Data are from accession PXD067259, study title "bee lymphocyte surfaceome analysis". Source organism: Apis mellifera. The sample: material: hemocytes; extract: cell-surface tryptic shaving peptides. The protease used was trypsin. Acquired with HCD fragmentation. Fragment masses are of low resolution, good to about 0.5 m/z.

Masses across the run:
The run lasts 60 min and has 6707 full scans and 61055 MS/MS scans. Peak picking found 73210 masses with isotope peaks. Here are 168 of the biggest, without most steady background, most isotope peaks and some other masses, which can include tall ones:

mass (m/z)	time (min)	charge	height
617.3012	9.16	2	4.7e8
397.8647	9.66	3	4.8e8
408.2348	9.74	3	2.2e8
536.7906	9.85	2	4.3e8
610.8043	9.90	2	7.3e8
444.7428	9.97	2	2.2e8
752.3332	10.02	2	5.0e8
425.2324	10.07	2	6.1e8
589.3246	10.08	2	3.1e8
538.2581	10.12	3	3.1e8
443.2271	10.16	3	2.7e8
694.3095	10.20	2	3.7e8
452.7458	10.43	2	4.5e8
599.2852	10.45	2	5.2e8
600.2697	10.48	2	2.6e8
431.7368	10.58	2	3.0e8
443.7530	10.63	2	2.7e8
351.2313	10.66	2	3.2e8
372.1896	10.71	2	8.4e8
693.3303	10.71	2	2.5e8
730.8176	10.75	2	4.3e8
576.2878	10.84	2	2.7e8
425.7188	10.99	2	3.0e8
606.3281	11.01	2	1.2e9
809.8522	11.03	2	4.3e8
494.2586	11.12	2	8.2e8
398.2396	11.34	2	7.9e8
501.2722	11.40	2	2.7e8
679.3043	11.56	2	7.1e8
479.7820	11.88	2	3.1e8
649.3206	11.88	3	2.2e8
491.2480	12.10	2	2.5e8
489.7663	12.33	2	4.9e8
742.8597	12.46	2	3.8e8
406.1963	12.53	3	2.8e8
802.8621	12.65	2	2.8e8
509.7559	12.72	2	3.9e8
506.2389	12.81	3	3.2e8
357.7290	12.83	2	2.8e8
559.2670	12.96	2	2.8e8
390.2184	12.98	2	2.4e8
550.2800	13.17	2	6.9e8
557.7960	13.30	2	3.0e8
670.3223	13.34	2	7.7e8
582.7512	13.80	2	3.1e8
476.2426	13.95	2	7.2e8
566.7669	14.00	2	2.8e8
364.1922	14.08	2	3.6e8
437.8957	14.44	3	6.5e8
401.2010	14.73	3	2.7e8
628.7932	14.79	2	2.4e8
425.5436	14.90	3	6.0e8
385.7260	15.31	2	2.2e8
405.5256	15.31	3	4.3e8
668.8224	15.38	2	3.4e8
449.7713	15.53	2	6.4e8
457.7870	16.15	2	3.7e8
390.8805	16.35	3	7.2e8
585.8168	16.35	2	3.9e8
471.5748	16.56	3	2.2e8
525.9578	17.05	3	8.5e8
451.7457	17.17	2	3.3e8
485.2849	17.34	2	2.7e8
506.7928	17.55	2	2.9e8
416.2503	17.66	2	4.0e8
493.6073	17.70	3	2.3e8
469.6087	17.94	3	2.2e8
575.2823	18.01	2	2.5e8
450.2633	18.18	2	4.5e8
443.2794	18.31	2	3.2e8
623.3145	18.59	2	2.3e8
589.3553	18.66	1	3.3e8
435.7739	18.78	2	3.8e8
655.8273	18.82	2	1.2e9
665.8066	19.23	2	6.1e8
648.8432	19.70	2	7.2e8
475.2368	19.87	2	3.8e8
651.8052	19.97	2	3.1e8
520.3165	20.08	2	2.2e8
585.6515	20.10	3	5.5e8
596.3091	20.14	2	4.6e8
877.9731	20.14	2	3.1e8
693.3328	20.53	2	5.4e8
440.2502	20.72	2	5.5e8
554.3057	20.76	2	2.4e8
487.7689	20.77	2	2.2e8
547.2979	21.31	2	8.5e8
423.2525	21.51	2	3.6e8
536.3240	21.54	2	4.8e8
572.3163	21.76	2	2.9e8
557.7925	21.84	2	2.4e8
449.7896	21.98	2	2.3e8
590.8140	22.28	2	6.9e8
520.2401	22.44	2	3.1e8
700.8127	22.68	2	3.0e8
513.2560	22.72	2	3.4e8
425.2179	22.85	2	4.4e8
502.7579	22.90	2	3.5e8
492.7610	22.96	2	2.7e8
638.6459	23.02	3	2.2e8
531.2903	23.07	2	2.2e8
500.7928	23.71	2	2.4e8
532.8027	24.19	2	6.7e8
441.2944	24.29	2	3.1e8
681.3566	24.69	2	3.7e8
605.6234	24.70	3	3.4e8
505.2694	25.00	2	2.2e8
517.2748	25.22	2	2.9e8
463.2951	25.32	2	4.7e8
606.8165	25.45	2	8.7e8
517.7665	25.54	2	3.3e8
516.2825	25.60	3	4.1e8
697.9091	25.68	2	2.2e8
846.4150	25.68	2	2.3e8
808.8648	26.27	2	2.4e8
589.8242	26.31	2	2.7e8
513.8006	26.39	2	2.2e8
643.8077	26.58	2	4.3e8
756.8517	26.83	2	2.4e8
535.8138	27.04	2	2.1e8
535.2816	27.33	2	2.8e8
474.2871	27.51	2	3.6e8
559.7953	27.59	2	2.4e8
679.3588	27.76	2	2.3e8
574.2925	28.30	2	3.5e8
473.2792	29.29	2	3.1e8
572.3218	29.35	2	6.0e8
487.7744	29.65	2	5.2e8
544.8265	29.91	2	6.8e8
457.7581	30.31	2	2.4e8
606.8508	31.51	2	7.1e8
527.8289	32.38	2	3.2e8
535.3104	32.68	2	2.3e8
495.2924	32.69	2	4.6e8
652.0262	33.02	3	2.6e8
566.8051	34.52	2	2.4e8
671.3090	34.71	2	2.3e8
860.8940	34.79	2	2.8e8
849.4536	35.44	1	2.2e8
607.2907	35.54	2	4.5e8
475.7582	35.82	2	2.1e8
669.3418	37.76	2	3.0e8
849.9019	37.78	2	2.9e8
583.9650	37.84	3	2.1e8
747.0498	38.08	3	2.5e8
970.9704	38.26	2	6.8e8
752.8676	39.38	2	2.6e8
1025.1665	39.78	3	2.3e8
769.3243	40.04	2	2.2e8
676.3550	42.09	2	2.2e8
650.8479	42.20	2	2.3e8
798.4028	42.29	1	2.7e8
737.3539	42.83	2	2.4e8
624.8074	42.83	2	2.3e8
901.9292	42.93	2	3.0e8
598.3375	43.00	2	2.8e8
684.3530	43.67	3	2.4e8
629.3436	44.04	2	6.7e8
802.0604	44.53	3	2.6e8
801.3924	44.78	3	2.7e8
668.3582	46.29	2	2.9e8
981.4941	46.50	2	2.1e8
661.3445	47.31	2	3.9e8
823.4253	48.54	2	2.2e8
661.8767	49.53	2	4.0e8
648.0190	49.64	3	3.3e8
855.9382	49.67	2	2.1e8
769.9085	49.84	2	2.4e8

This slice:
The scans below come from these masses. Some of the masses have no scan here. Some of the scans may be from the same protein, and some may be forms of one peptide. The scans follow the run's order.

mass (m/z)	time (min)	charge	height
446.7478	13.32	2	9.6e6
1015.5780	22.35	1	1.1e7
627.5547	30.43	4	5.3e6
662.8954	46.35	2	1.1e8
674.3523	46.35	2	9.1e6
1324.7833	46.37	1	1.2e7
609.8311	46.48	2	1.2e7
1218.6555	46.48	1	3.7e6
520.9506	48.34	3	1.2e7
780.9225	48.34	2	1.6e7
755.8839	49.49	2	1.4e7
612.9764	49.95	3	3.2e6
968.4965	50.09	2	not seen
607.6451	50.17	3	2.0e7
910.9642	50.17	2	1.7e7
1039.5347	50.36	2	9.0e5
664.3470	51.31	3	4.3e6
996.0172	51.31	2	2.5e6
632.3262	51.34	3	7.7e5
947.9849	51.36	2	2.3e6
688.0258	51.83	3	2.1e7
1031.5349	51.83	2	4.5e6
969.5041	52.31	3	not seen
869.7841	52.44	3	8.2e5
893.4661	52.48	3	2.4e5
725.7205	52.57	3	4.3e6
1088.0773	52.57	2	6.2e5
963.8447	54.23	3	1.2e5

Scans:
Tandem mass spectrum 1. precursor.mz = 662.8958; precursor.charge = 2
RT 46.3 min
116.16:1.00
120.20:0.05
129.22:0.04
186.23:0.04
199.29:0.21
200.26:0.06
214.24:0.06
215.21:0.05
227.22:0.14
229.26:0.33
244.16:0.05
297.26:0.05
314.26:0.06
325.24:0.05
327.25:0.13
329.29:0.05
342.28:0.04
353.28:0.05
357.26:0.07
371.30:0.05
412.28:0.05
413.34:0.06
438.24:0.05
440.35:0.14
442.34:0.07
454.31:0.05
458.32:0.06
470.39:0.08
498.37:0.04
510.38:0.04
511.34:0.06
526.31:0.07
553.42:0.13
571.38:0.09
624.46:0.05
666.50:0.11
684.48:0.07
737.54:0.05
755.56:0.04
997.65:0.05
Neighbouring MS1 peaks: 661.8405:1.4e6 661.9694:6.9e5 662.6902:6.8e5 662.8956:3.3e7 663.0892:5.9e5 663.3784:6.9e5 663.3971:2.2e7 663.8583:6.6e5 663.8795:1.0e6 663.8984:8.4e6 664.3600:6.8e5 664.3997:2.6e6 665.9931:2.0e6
Plausible peptides:
1. LLSGVTIAQGGVLP - 99%
Assignments:
mz,ion
116.16,y1
229.26,y2
199.29,a2
227.22,b2
553.42,b6-H2O
666.50,b7-H2O
571.38,b6
470.39,b5
684.48,b7
314.26,b3
624.46,y7-NH3
353.28,b4-H2O
297.26,b3-NH3
371.30,b4
997.65,b11
755.56,b8

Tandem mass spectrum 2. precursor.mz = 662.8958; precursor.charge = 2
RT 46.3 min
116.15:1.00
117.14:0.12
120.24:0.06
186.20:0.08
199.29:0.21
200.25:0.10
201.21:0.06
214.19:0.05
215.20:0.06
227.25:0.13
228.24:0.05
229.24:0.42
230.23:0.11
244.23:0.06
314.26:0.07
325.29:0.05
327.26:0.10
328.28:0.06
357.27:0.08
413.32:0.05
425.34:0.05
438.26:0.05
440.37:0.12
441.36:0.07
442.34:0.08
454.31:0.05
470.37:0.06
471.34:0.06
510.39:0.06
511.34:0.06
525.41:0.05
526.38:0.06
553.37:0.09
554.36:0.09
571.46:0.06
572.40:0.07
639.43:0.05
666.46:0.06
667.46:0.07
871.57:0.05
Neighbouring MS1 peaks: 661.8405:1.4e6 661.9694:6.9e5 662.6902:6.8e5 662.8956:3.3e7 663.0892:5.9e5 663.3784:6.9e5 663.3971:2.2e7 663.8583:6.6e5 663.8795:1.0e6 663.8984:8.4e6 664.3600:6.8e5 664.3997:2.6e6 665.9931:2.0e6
Same precursor as scan 1 and at about the same time. Shared peaks include that scan's b2, b3, b5, b6, y1 and y2.
Plausible peptides:
1. LLSGVTIAQGGVLP - 99%
Assignments:
mz,ion
116.15,y1
229.24,y2
199.29,a2
227.25,b2
553.37,b6-H2O or y6-NH3
314.26,b3
571.46,b6
328.28,y3
666.46,b7-H2O
470.37,b5
425.34,y5-NH3

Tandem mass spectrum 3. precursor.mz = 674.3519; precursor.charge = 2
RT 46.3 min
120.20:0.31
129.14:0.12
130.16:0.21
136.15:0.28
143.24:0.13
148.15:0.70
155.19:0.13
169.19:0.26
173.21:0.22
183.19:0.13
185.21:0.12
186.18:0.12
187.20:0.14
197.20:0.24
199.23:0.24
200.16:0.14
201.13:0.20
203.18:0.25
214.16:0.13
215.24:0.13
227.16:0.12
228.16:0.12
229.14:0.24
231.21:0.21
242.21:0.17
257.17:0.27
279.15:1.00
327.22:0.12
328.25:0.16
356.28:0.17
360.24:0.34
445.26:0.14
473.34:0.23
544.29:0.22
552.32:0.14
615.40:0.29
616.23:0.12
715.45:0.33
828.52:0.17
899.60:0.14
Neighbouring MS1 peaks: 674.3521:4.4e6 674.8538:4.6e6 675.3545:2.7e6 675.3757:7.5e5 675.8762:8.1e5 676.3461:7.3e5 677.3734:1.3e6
Plausible peptides:
1. VGAGAPVYLAAVME - 99%
Assignments:
mz,ion
279.15,y2
148.15,y1
360.24,y3-H2O
715.45,b8
615.40,y6-H2O
136.15,imm. Y
257.17,a4
828.52,b9
356.28,b5
328.25,a5
552.32,b7
899.60,b10
228.16,b3
129.14,a2
616.23,y6-H2O iso1

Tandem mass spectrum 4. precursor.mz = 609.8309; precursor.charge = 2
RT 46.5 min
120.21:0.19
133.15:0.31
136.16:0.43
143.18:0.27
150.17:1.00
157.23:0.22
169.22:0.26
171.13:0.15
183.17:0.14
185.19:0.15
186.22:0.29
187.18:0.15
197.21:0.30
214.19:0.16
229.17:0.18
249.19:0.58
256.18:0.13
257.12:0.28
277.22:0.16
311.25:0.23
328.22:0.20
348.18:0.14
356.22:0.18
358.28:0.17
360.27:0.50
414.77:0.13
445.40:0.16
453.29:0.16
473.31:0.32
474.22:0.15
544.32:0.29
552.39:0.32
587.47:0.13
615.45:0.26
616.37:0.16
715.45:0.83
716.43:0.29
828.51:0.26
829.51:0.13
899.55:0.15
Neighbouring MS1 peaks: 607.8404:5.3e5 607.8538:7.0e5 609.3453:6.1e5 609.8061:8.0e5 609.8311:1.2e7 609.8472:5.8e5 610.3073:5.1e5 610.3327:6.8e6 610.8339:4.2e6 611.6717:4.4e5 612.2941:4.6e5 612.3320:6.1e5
Compared with scan 3, the neutral mass is about 129.04 Da lighter. The peaks in common include that scan's b5, b7, b8, b9 and b10. Moved by the same mass: that scan's y2 to 150.17 (y1 here).
Plausible peptides:
1. VGAGAPVYLAAVM - 99%
Assignments:
mz,ion
150.17,y1
715.45,b8
249.19,y2
136.16,imm. Y
552.39,b7
716.43,b8 iso1
257.12,a4
828.51,b9
157.23,b2
328.22,a5
356.22,b5
453.29,b6
899.55,b10
829.51,b9 iso1

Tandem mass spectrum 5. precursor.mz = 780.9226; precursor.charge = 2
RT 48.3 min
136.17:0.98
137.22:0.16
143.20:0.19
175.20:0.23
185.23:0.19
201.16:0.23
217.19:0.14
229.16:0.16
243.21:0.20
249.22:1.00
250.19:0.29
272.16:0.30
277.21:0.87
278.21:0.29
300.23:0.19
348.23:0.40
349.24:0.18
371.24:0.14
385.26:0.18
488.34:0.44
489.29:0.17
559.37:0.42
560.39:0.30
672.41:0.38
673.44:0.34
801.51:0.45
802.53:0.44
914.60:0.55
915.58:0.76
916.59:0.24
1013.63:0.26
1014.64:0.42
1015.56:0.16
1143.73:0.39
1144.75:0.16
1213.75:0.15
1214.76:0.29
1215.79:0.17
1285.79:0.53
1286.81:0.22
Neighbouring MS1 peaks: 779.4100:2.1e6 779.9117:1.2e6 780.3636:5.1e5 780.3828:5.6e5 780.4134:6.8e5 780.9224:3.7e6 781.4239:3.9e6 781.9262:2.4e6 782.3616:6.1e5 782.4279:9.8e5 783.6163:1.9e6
Plausible peptides:
1. YLAAEVLELAGNAAR - 99%
Assignments:
mz,ion
249.22,a2
277.21,b2
914.60,y9
801.51,y8
488.34,y5
559.37,y6
348.23,b3
672.41,y7
1013.63,y10
175.20,y1
300.23,y3-NH3
489.29,y5 iso1
229.16,y2-NH3
1213.75,y12

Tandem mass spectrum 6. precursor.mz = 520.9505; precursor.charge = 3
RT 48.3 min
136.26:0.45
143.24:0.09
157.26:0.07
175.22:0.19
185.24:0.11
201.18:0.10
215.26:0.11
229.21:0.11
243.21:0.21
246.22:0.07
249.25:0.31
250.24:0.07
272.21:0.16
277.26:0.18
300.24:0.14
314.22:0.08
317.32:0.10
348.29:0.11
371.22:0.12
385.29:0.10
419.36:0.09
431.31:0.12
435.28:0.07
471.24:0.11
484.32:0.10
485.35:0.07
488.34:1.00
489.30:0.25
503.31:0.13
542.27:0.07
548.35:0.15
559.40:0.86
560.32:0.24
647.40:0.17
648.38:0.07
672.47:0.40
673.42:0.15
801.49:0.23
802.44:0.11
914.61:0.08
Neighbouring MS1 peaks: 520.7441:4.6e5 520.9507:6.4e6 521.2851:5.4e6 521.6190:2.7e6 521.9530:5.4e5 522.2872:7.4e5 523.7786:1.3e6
The same neutral mass as scan 5, at another charge and at about the same time. Recurring here: that scan's b2, b3, y1, y5, y6, y7, y8 and y9.
Plausible peptides:
1. YLAAEVLELAGNAAR - 99%
Assignments:
mz,ion
488.34,y5
559.40,y6
136.26,imm. Y
672.47,y7
249.25,a2
489.30,y5 iso1
560.32,y6 iso1
801.49,y8
175.22,y1
277.26,b2
647.40,b6
548.35,b5
673.42,y7 iso1
300.24,y3-NH3
431.31,y4
348.29,b3
471.24,y5-NH3
229.21,y2-NH3
802.44,y8 iso1
317.32,y3
419.36,b4
914.61,y9
157.26,y1-H2O
542.27,y6-NH3
648.38,b6 iso1
246.22,y2

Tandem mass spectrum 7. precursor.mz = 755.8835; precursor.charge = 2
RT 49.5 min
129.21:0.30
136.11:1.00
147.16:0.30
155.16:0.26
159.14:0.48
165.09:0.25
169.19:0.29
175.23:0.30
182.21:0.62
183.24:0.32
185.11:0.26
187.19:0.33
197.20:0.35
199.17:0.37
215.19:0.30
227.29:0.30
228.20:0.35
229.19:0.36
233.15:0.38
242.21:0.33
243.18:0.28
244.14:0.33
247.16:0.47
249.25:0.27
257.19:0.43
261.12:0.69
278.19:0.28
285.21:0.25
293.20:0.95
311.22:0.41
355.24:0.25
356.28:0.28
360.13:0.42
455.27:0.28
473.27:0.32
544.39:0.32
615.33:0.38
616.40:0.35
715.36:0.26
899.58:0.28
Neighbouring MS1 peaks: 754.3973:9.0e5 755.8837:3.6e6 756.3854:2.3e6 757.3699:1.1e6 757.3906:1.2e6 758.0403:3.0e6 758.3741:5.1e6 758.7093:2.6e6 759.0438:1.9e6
Compared with scan 3, the neutral mass is about 163.06 Da heavier. The peaks in common include scan 3's b3, b5, b8 and b10. Moved by the same mass: scan 3's y1 to 311.22 (y2 here).
Plausible peptides:
1. VGAGAPVYLAAVMEY - 99%
Assignments:
mz,ion
136.11,imm. Y
182.21,y1
311.22,y2
228.20,b3
129.21,a2
356.28,b5
899.58,b10
715.36,b8
285.21,b4
165.09,y1-NH3

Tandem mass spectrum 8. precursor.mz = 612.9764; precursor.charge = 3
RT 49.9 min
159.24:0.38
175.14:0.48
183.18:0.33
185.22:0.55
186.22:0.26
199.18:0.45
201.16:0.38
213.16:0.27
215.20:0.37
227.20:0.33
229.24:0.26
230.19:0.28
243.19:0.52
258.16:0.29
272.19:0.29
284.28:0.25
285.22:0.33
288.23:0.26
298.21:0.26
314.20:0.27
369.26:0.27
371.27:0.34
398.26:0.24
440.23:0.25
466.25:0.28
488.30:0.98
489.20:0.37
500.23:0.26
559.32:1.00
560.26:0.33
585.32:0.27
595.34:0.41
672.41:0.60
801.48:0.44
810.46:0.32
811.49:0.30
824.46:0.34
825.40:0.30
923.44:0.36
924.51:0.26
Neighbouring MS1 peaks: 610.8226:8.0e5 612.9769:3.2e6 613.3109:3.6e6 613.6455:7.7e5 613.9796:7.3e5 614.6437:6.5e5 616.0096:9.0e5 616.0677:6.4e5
Compared with scan 5, the neutral mass is about 276.08 Da heavier. Recurring here: that scan's y1, y5, y6, y7 and y8.
Plausible peptides:
1. M(+15.99)EYLAAEVLELAGNAAR - 99%
Assignments:
mz,ion
559.32,y6
488.30,y5
672.41,y7
175.14,y1
801.48,y8
159.24,y3^2+
489.20,y5 iso1
923.44,b8
824.46,b7
560.26,y6 iso1
229.24,y2-NH3
924.51,b8 iso1
440.23,b3

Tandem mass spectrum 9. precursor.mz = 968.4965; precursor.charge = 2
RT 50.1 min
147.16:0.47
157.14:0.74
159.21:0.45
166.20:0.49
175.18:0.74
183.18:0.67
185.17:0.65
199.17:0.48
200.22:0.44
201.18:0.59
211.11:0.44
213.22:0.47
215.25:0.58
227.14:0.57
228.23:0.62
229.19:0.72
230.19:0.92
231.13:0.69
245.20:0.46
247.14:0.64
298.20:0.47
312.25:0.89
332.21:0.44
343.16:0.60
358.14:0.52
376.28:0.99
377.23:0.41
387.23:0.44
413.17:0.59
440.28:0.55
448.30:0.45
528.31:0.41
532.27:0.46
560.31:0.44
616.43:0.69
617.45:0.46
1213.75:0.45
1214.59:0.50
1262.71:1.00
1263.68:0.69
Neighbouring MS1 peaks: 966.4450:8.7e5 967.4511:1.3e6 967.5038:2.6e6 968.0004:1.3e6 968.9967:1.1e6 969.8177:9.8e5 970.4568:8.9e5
Plausible peptides: none found

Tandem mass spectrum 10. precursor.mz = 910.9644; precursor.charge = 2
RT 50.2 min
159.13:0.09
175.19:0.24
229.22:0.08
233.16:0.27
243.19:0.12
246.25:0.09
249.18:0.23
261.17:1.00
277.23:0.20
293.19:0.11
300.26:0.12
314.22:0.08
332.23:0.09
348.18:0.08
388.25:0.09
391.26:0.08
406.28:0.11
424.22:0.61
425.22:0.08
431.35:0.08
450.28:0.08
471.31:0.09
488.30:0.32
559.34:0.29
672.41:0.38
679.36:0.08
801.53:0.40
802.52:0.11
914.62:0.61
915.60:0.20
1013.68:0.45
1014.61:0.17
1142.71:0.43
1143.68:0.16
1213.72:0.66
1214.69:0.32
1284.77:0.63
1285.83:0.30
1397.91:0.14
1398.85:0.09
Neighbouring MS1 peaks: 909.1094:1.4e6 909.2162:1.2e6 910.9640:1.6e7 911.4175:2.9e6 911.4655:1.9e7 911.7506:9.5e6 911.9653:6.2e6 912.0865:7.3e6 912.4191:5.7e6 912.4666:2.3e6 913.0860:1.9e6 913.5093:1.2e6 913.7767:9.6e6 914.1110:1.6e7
Compared with scan 8, this peptide measures about 15.99 Da lighter. The peaks in common include that scan's y1, y5, y6, y7 and y8. Shifted by that mass: that scan's b3 to 424.22.
Plausible peptides:
1. MEYLAAEVLELAGNAAR - 99%
Assignments:
mz,ion
261.17,b2
1213.72,y12
1284.77,y13
424.22,b3
914.62,y9
1013.68,y10
1142.71,y11
801.53,y8
672.41,y7
488.30,y5
1214.69,y12 iso1
1285.83,y13 iso1
559.34,y6
233.16,a2
175.19,y1
915.60,y9 iso1
1014.61,y10 iso1
1143.68,y11 iso1
1397.91,y14
300.26,y3-NH3
243.19,b2-H2O
802.52,y8 iso1
406.28,b3-H2O
1398.85,y14 iso1
246.25,y2
471.31,y5-NH3
431.35,y4
229.22,y2-NH3
425.22,b3 iso1
679.36,b6

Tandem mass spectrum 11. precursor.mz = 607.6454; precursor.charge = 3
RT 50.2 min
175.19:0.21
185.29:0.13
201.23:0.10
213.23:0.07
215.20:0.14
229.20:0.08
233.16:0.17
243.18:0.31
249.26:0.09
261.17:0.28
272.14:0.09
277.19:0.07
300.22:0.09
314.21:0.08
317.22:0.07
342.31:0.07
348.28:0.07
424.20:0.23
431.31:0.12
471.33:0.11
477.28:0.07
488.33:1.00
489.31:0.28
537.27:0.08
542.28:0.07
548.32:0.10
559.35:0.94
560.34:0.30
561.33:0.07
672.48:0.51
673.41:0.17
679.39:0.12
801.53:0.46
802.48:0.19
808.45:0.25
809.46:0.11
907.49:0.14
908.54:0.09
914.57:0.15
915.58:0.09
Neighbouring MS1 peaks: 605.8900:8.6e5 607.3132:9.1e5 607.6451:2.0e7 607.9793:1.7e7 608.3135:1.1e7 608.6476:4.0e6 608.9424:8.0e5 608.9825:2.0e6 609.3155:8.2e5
The same neutral mass as scan 10, at another charge and at about the same time. The peaks in common include that scan's b6, y1, y4, y5, y6, y7, y8 and y9.
Plausible peptides:
1. MEYLAAEVLELAGNAAR - 99%
Assignments:
mz,ion
488.33,y5
559.35,y6
672.48,y7
801.53,y8
243.18,b2-H2O
560.34,y6 iso1
261.17,b2
489.31,y5 iso1
808.45,b7
424.20,b3
175.19,y1
802.48,y8 iso1
233.16,a2
673.41,y7 iso1
914.57,y9
907.49,b8
431.31,y4
679.39,b6
809.46,b7 iso1
471.33,y5-NH3
915.58,y9 iso1
300.22,y3-NH3
908.54,b8 iso1
229.20,y2-NH3
537.27,b4
317.22,y3
542.28,y6-NH3

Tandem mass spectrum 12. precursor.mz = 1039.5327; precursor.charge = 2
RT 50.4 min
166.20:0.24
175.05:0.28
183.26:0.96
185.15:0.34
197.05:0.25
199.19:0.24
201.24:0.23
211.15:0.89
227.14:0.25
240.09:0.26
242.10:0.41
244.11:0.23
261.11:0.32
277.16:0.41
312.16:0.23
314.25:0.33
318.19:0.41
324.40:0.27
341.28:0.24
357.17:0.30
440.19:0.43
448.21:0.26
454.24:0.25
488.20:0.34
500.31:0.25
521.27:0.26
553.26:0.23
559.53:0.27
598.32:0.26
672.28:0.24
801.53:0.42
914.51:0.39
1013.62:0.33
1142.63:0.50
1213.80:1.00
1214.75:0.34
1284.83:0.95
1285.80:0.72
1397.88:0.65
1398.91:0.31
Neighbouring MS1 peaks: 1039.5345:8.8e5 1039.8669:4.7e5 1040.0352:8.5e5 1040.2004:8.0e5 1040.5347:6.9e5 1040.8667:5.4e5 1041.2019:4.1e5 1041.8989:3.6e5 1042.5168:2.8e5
Against scan 8, this peptide measures about 241.14 Da heavier. Shared peaks include that scan's y1, y5, y6, y7 and y8.
Plausible peptides:
1. AAVM(+15.99)EYLAAEVLELAGNAAR - 99%
Assignments:
mz,ion
1213.80,y12
1284.83,y13
1285.80,y13 iso1
1397.88,y14
1142.63,y11
801.53,y8
242.10,b3
914.51,y9
1214.75,y12 iso1
488.20,y5
1013.62,y10
1398.91,y14 iso1
175.05,y1
559.53,y6
598.32,y12-H2O^2+
500.31,b5-H2O
672.28,y7

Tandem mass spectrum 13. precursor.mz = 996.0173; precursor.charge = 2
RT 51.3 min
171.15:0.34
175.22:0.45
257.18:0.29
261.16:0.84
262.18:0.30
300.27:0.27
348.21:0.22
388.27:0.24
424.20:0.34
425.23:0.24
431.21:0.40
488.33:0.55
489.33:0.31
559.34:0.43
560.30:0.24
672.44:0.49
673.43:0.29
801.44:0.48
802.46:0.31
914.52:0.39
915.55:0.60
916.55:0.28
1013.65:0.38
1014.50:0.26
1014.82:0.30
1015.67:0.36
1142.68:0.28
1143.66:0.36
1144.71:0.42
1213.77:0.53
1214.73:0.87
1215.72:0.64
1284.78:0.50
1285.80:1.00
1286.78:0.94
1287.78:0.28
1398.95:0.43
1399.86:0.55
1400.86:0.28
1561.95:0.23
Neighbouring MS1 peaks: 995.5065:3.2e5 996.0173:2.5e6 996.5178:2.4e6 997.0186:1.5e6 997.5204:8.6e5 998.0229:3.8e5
Relative to scan 11, the neutral mass is about 170.11 Da heavier. Shared peaks include that scan's y1, y5, y6, y7, y8 and y9.
Plausible peptides:
1. AVMEYLAAEVLELAGNAAR - 99%
Assignments:
mz,ion
488.33,y5
1213.77,y12
1284.78,y13
672.44,y7
801.44,y8
175.22,y1
559.34,y6
431.21,b4 or y4
914.52,y9
1013.65,y10
171.15,b2
802.46,y8 iso1
1142.68,y11
300.27,y3-NH3
1014.50,y10 iso1

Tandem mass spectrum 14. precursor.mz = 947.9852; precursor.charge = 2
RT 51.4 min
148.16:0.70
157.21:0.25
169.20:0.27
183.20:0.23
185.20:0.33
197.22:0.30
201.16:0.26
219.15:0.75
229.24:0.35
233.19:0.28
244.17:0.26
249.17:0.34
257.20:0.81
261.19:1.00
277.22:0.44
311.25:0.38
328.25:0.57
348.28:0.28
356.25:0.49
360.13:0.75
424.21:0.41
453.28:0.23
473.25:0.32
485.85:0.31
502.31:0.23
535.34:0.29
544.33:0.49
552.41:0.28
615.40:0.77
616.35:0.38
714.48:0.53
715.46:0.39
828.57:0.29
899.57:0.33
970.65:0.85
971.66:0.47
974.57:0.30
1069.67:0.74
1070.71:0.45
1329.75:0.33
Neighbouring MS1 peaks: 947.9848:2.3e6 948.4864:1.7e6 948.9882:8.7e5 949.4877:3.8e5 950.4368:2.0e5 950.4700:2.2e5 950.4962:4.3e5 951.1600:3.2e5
Compared with scan 3, this peptide measures about 547.27 Da heavier. The peaks in common include scan 3's b5, b7, b9, b10 and y1.
Plausible peptides:
1. VGAGAPVYLAAVMEYLAAE - 99%
Assignments:
mz,ion
970.65,b11
257.20,a4
219.15,y2
1069.67,b12
148.16,y1
328.25,a5
356.25,b5
971.66,b11 iso1
1070.71,b12 iso1
1329.75,b14
899.57,b10
828.57,b9
535.34,b7-NH3
552.41,b7
201.16,y2-H2O
157.21,b2
453.28,b6

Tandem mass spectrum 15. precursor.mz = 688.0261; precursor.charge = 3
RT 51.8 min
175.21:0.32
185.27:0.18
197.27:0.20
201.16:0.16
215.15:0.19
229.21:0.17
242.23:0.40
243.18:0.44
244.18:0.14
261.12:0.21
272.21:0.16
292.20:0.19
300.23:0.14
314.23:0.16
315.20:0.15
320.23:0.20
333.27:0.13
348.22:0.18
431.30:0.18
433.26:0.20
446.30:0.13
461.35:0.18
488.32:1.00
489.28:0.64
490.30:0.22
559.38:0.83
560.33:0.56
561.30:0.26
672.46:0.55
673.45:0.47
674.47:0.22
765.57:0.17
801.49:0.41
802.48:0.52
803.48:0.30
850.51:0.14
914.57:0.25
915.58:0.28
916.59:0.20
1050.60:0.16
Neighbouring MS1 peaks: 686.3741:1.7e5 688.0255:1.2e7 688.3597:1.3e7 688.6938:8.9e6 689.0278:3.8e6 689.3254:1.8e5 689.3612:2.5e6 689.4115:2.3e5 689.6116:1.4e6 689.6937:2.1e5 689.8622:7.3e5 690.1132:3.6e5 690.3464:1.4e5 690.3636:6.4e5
Compared with scan 12, this peptide measures about 15.99 Da lighter. Recurring here: scan 12's b3, y1, y5, y6, y7, y8 and y9.
Plausible peptides:
1. AAVMEYLAAEVLELAGNAAR - 90%
Assignments:
mz,ion
488.32,y5
559.38,y6
672.46,y7
801.49,y8
242.23,b3
175.21,y1
914.57,y9
431.30,y4
229.21,y2-NH3
300.23,y3-NH3
333.27,b6^2+

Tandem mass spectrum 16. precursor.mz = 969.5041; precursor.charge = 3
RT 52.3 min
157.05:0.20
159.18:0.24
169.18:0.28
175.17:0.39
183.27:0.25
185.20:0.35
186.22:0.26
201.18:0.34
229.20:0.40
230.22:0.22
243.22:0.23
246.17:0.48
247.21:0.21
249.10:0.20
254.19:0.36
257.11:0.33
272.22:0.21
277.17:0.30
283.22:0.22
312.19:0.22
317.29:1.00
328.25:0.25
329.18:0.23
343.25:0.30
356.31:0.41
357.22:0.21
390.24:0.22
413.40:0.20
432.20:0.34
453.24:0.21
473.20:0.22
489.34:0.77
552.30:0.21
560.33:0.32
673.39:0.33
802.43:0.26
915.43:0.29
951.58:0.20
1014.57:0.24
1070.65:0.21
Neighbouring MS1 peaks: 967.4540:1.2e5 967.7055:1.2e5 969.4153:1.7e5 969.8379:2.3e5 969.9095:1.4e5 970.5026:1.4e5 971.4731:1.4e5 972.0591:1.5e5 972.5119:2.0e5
Against scan 14, this peptide measures about 1011.53 Da heavier. Shared peaks include scan 14's b2, b5, b6 and b7.
Plausible peptides:
1. VGAGAPVYLAAVM(+15.99)EYLAAEVLELAGN(+0.98)AAR - 95%
Assignments:
mz,ion
317.29,y3
489.34,y5
246.17,y2
356.31,b5
229.20,y2-NH3
175.17,y1
432.20,y4
673.39,y7
560.33,y6
915.43,y9
802.43,y8
328.25,a5
1014.57,y10
159.18,y3^2+
453.24,b6
552.30,b7
157.05,b2

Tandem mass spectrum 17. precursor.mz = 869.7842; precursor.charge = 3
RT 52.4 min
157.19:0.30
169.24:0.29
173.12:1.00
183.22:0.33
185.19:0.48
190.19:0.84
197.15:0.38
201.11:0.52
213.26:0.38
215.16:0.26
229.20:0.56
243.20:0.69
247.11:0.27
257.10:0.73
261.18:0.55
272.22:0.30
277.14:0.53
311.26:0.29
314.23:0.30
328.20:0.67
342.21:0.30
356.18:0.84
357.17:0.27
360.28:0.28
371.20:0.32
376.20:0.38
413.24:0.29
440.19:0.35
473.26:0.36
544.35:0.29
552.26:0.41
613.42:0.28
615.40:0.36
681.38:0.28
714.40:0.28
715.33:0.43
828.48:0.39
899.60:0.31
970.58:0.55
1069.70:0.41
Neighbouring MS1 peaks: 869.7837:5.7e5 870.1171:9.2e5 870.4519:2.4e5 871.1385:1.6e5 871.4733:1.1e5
Compared with scan 16, the neutral mass is about 299.16 Da lighter. Shared peaks include that scan's b2, b5 and b7. Shifted by that mass: that scan's y5 to 190.19 (y2 here), y6 to 261.18 (y3 here).
Plausible peptides:
1. VGAGAPVYLAAVM(+15.99)EYLAAEVLELAGN - 90%
Assignments:
mz,ion
356.18,b5
190.19,y2
243.20,y3-H2O
261.18,y3
970.58,b11
715.33,y7 or b8
552.26,b7
1069.70,b12
828.48,b9
899.60,b10
157.19,b2
357.17,b5 iso1

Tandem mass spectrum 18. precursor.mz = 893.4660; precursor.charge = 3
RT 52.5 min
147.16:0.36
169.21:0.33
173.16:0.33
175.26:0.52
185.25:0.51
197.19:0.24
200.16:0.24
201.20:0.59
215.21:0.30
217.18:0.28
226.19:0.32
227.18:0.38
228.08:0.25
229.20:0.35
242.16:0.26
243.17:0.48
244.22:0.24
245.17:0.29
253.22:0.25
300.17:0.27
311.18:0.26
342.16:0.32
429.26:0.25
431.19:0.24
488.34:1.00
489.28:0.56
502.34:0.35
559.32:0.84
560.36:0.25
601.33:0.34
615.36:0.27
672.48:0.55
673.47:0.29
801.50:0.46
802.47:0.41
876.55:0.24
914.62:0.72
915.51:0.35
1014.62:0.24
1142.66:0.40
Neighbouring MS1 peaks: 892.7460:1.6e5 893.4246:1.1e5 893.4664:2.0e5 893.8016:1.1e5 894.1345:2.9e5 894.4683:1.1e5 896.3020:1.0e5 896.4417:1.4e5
Against scan 12, this peptide measures about 600.33 Da heavier. Shared peaks include scan 12's y1, y6, y8, y9 and y11.
Plausible peptides:
1. GAPVYLAAVM(+15.99)EYLAAEVLELAGNAAR - 90%
Assignments:
mz,ion
488.34,y5 or b5
559.32,y6
914.62,y9
672.48,y7 or b7
175.26,y1
801.50,y8
1142.66,y11
229.20,y2-NH3
915.51,y9 iso1
601.33,b6
226.19,b3
300.17,y3-NH3
560.36,y6 iso1
431.19,y4

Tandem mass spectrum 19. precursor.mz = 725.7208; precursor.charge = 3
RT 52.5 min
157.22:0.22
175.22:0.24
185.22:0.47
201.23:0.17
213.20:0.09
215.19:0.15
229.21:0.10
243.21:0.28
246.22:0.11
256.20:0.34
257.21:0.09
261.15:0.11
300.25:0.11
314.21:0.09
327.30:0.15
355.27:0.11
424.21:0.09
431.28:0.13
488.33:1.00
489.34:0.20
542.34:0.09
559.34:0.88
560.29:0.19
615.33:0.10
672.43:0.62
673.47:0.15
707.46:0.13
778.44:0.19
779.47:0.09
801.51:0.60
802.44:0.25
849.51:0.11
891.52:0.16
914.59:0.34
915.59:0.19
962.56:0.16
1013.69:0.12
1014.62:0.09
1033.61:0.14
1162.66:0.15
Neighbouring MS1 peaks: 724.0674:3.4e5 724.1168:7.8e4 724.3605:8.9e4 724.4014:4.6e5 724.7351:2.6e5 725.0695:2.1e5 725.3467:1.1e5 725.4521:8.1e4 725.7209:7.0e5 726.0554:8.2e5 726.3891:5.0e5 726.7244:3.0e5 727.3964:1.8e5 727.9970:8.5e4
Relative to scan 15, the neutral mass is about 113.08 Da heavier. Recurring here: scan 15's y1, y4, y5, y6, y7, y8 and y9. Shifted by that mass: that scan's b3 to 355.27 (b4 here).
Plausible peptides:
1. LAAVMEYLAAEVLELAGNAAR - 99%
Assignments:
mz,ion
488.33,y5
559.34,y6
672.43,y7
801.51,y8
185.22,b2
256.20,b3
914.59,y9
802.44,y8 iso1
175.22,y1
157.22,a2
489.34,y5 iso1
915.59,y9 iso1
560.29,y6 iso1
778.44,b7
962.56,b9
891.52,b8
1162.66,b11
673.47,y7 iso1
327.30,a4
1033.61,b10
431.28,y4
1013.69,y10
300.25,y3-NH3
355.27,b4
246.22,y2
229.21,y2-NH3
615.33,b6
779.47,b7 iso1
1014.62,y10 iso1
542.34,y6-NH3

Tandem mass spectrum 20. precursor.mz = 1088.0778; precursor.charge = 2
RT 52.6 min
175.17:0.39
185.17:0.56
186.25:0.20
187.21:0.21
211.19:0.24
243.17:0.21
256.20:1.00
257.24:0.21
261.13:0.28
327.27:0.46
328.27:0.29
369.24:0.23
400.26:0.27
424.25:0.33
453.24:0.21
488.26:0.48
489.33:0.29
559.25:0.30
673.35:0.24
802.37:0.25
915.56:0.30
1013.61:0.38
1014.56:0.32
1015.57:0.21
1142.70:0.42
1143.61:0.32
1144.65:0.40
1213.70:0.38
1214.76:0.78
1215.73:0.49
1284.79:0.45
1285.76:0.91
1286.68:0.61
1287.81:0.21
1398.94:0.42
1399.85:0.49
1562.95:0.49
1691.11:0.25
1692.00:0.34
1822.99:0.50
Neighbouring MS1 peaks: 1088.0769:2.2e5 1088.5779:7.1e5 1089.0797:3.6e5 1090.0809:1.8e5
Same neutral mass as scan 19, in a different charge state and at about the same time. The peaks in common include that scan's b2, b3, y1, y5, y6 and y10.
Plausible peptides:
1. LAAVMEYLAAEVLELAGNAAR - 90%
Assignments:
mz,ion
256.20,b3
185.17,b2
488.26,y5
327.27,a4
1284.79,y13
1142.70,y11
1144.65,b11-H2O
175.17,y1
1213.70,y12
1013.61,y10
1143.61,y11 iso1
559.25,y6

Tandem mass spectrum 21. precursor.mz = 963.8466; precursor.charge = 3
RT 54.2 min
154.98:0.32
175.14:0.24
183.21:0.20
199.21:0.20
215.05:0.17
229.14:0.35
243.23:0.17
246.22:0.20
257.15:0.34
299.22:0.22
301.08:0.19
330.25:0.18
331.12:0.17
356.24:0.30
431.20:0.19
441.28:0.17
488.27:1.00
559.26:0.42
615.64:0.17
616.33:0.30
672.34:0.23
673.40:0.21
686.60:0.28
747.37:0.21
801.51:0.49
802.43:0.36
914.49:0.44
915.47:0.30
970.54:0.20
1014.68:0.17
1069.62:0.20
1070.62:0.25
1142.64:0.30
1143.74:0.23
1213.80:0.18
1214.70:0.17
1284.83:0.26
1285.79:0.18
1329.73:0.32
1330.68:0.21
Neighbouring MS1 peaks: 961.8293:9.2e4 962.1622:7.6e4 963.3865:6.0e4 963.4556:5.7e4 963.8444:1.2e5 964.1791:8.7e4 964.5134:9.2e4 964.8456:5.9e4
Relative to scan 20, this peptide measures about 714.38 Da heavier. Recurring here: scan 20's y1, y5, y6, y11, y12 and y13. Moved by the same mass: scan 20's b3 to 970.54 (b11 here).
Plausible peptides:
1. VGAGAPVYLAAVMEYLAAEVLELAGNAAR - 99%
Assignments:
mz,ion
488.27,y5
801.51,y8
914.49,y9
559.26,y6
229.14,y2-NH3
257.15,a4
1329.73,b14
356.24,b5
1142.64,y11
915.47,y9 iso1
1284.83,y13
175.14,y1
672.34,y7
1143.74,y11 iso1
299.22,y3-H2O
747.37,b15^2+
1330.68,b14 iso1
246.22,y2
970.54,b11
1069.62,b12
431.20,y4
1213.80,y12
1285.79,y13 iso1
1214.70,y12 iso1

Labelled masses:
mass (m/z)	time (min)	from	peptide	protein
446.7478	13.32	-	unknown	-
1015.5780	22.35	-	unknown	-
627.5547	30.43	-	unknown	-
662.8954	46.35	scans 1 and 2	LLSGVTIAQGGVLP	Histone H2A (A0A7M7RBN6)
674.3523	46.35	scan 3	VGAGAPVYLAAVME	Histone H2A (A0A7M7RBN6)
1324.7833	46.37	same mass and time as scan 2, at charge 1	LLSGVTIAQGGVLP	Histone H2A (A0A7M7RBN6)
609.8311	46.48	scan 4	VGAGAPVYLAAVM	Histone H2A (A0A7M7RBN6)
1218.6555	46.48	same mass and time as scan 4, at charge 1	VGAGAPVYLAAVM	Histone H2A (A0A7M7RBN6)
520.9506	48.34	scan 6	YLAAEVLELAGNAAR	Histone H2A (A0A7M7RBN6)
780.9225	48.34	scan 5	YLAAEVLELAGNAAR	Histone H2A (A0A7M7RBN6)
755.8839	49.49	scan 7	VGAGAPVYLAAVMEY	Histone H2A (A0A7M7RBN6)
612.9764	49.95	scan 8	M(+15.99)EYLAAEVLELAGNAAR	Histone H2A (A0A7M7RBN6)
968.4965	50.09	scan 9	unknown	-
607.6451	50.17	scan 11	MEYLAAEVLELAGNAAR	Histone H2A (A0A7M7RBN6)
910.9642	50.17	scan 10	MEYLAAEVLELAGNAAR	Histone H2A (A0A7M7RBN6)
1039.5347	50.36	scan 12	AAVM(+15.99)EYLAAEVLELAGNAAR	Histone H2A (A0A7M7RBN6)
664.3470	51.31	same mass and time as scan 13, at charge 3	AVMEYLAAEVLELAGNAAR	Histone H2A (A0A7M7RBN6)
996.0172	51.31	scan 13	AVMEYLAAEVLELAGNAAR	Histone H2A (A0A7M7RBN6)
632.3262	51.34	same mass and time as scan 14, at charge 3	VGAGAPVYLAAVMEYLAAE	Histone H2A (A0A7M7RBN6)
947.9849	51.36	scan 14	VGAGAPVYLAAVMEYLAAE	Histone H2A (A0A7M7RBN6)
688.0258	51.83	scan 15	AAVMEYLAAEVLELAGNAAR	Histone H2A (A0A7M7RBN6)
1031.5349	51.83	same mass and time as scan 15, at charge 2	AAVMEYLAAEVLELAGNAAR	Histone H2A (A0A7M7RBN6)
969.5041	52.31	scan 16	VGAGAPVYLAAVM(+15.99)EYLAAEVLELAGN(+0.98)AAR	Histone H2A (A0A7M7RBN6)
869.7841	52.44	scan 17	VGAGAPVYLAAVM(+15.99)EYLAAEVLELAGN	Histone H2A (A0A7M7RBN6)
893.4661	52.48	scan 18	GAPVYLAAVM(+15.99)EYLAAEVLELAGNAAR	Histone H2A (A0A7M7RBN6)
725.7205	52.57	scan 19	LAAVMEYLAAEVLELAGNAAR	Histone H2A (A0A7M7RBN6)
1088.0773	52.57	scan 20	LAAVMEYLAAEVLELAGNAAR	Histone H2A (A0A7M7RBN6)
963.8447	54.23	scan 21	VGAGAPVYLAAVMEYLAAEVLELAGNAAR	Histone H2A (A0A7M7RBN6)

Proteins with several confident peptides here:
- Scans 1, 2, 3, 4, 5, 6, 7, 8, 10, 11, 12, 13, 14, 15, 16, 17, 18, 19, 20 and 21: 13 peptides of Histone H2A (LOC552322, A0A7M7RBN6). These scans cover residues 43-71 and 96-109 of its 135 residues.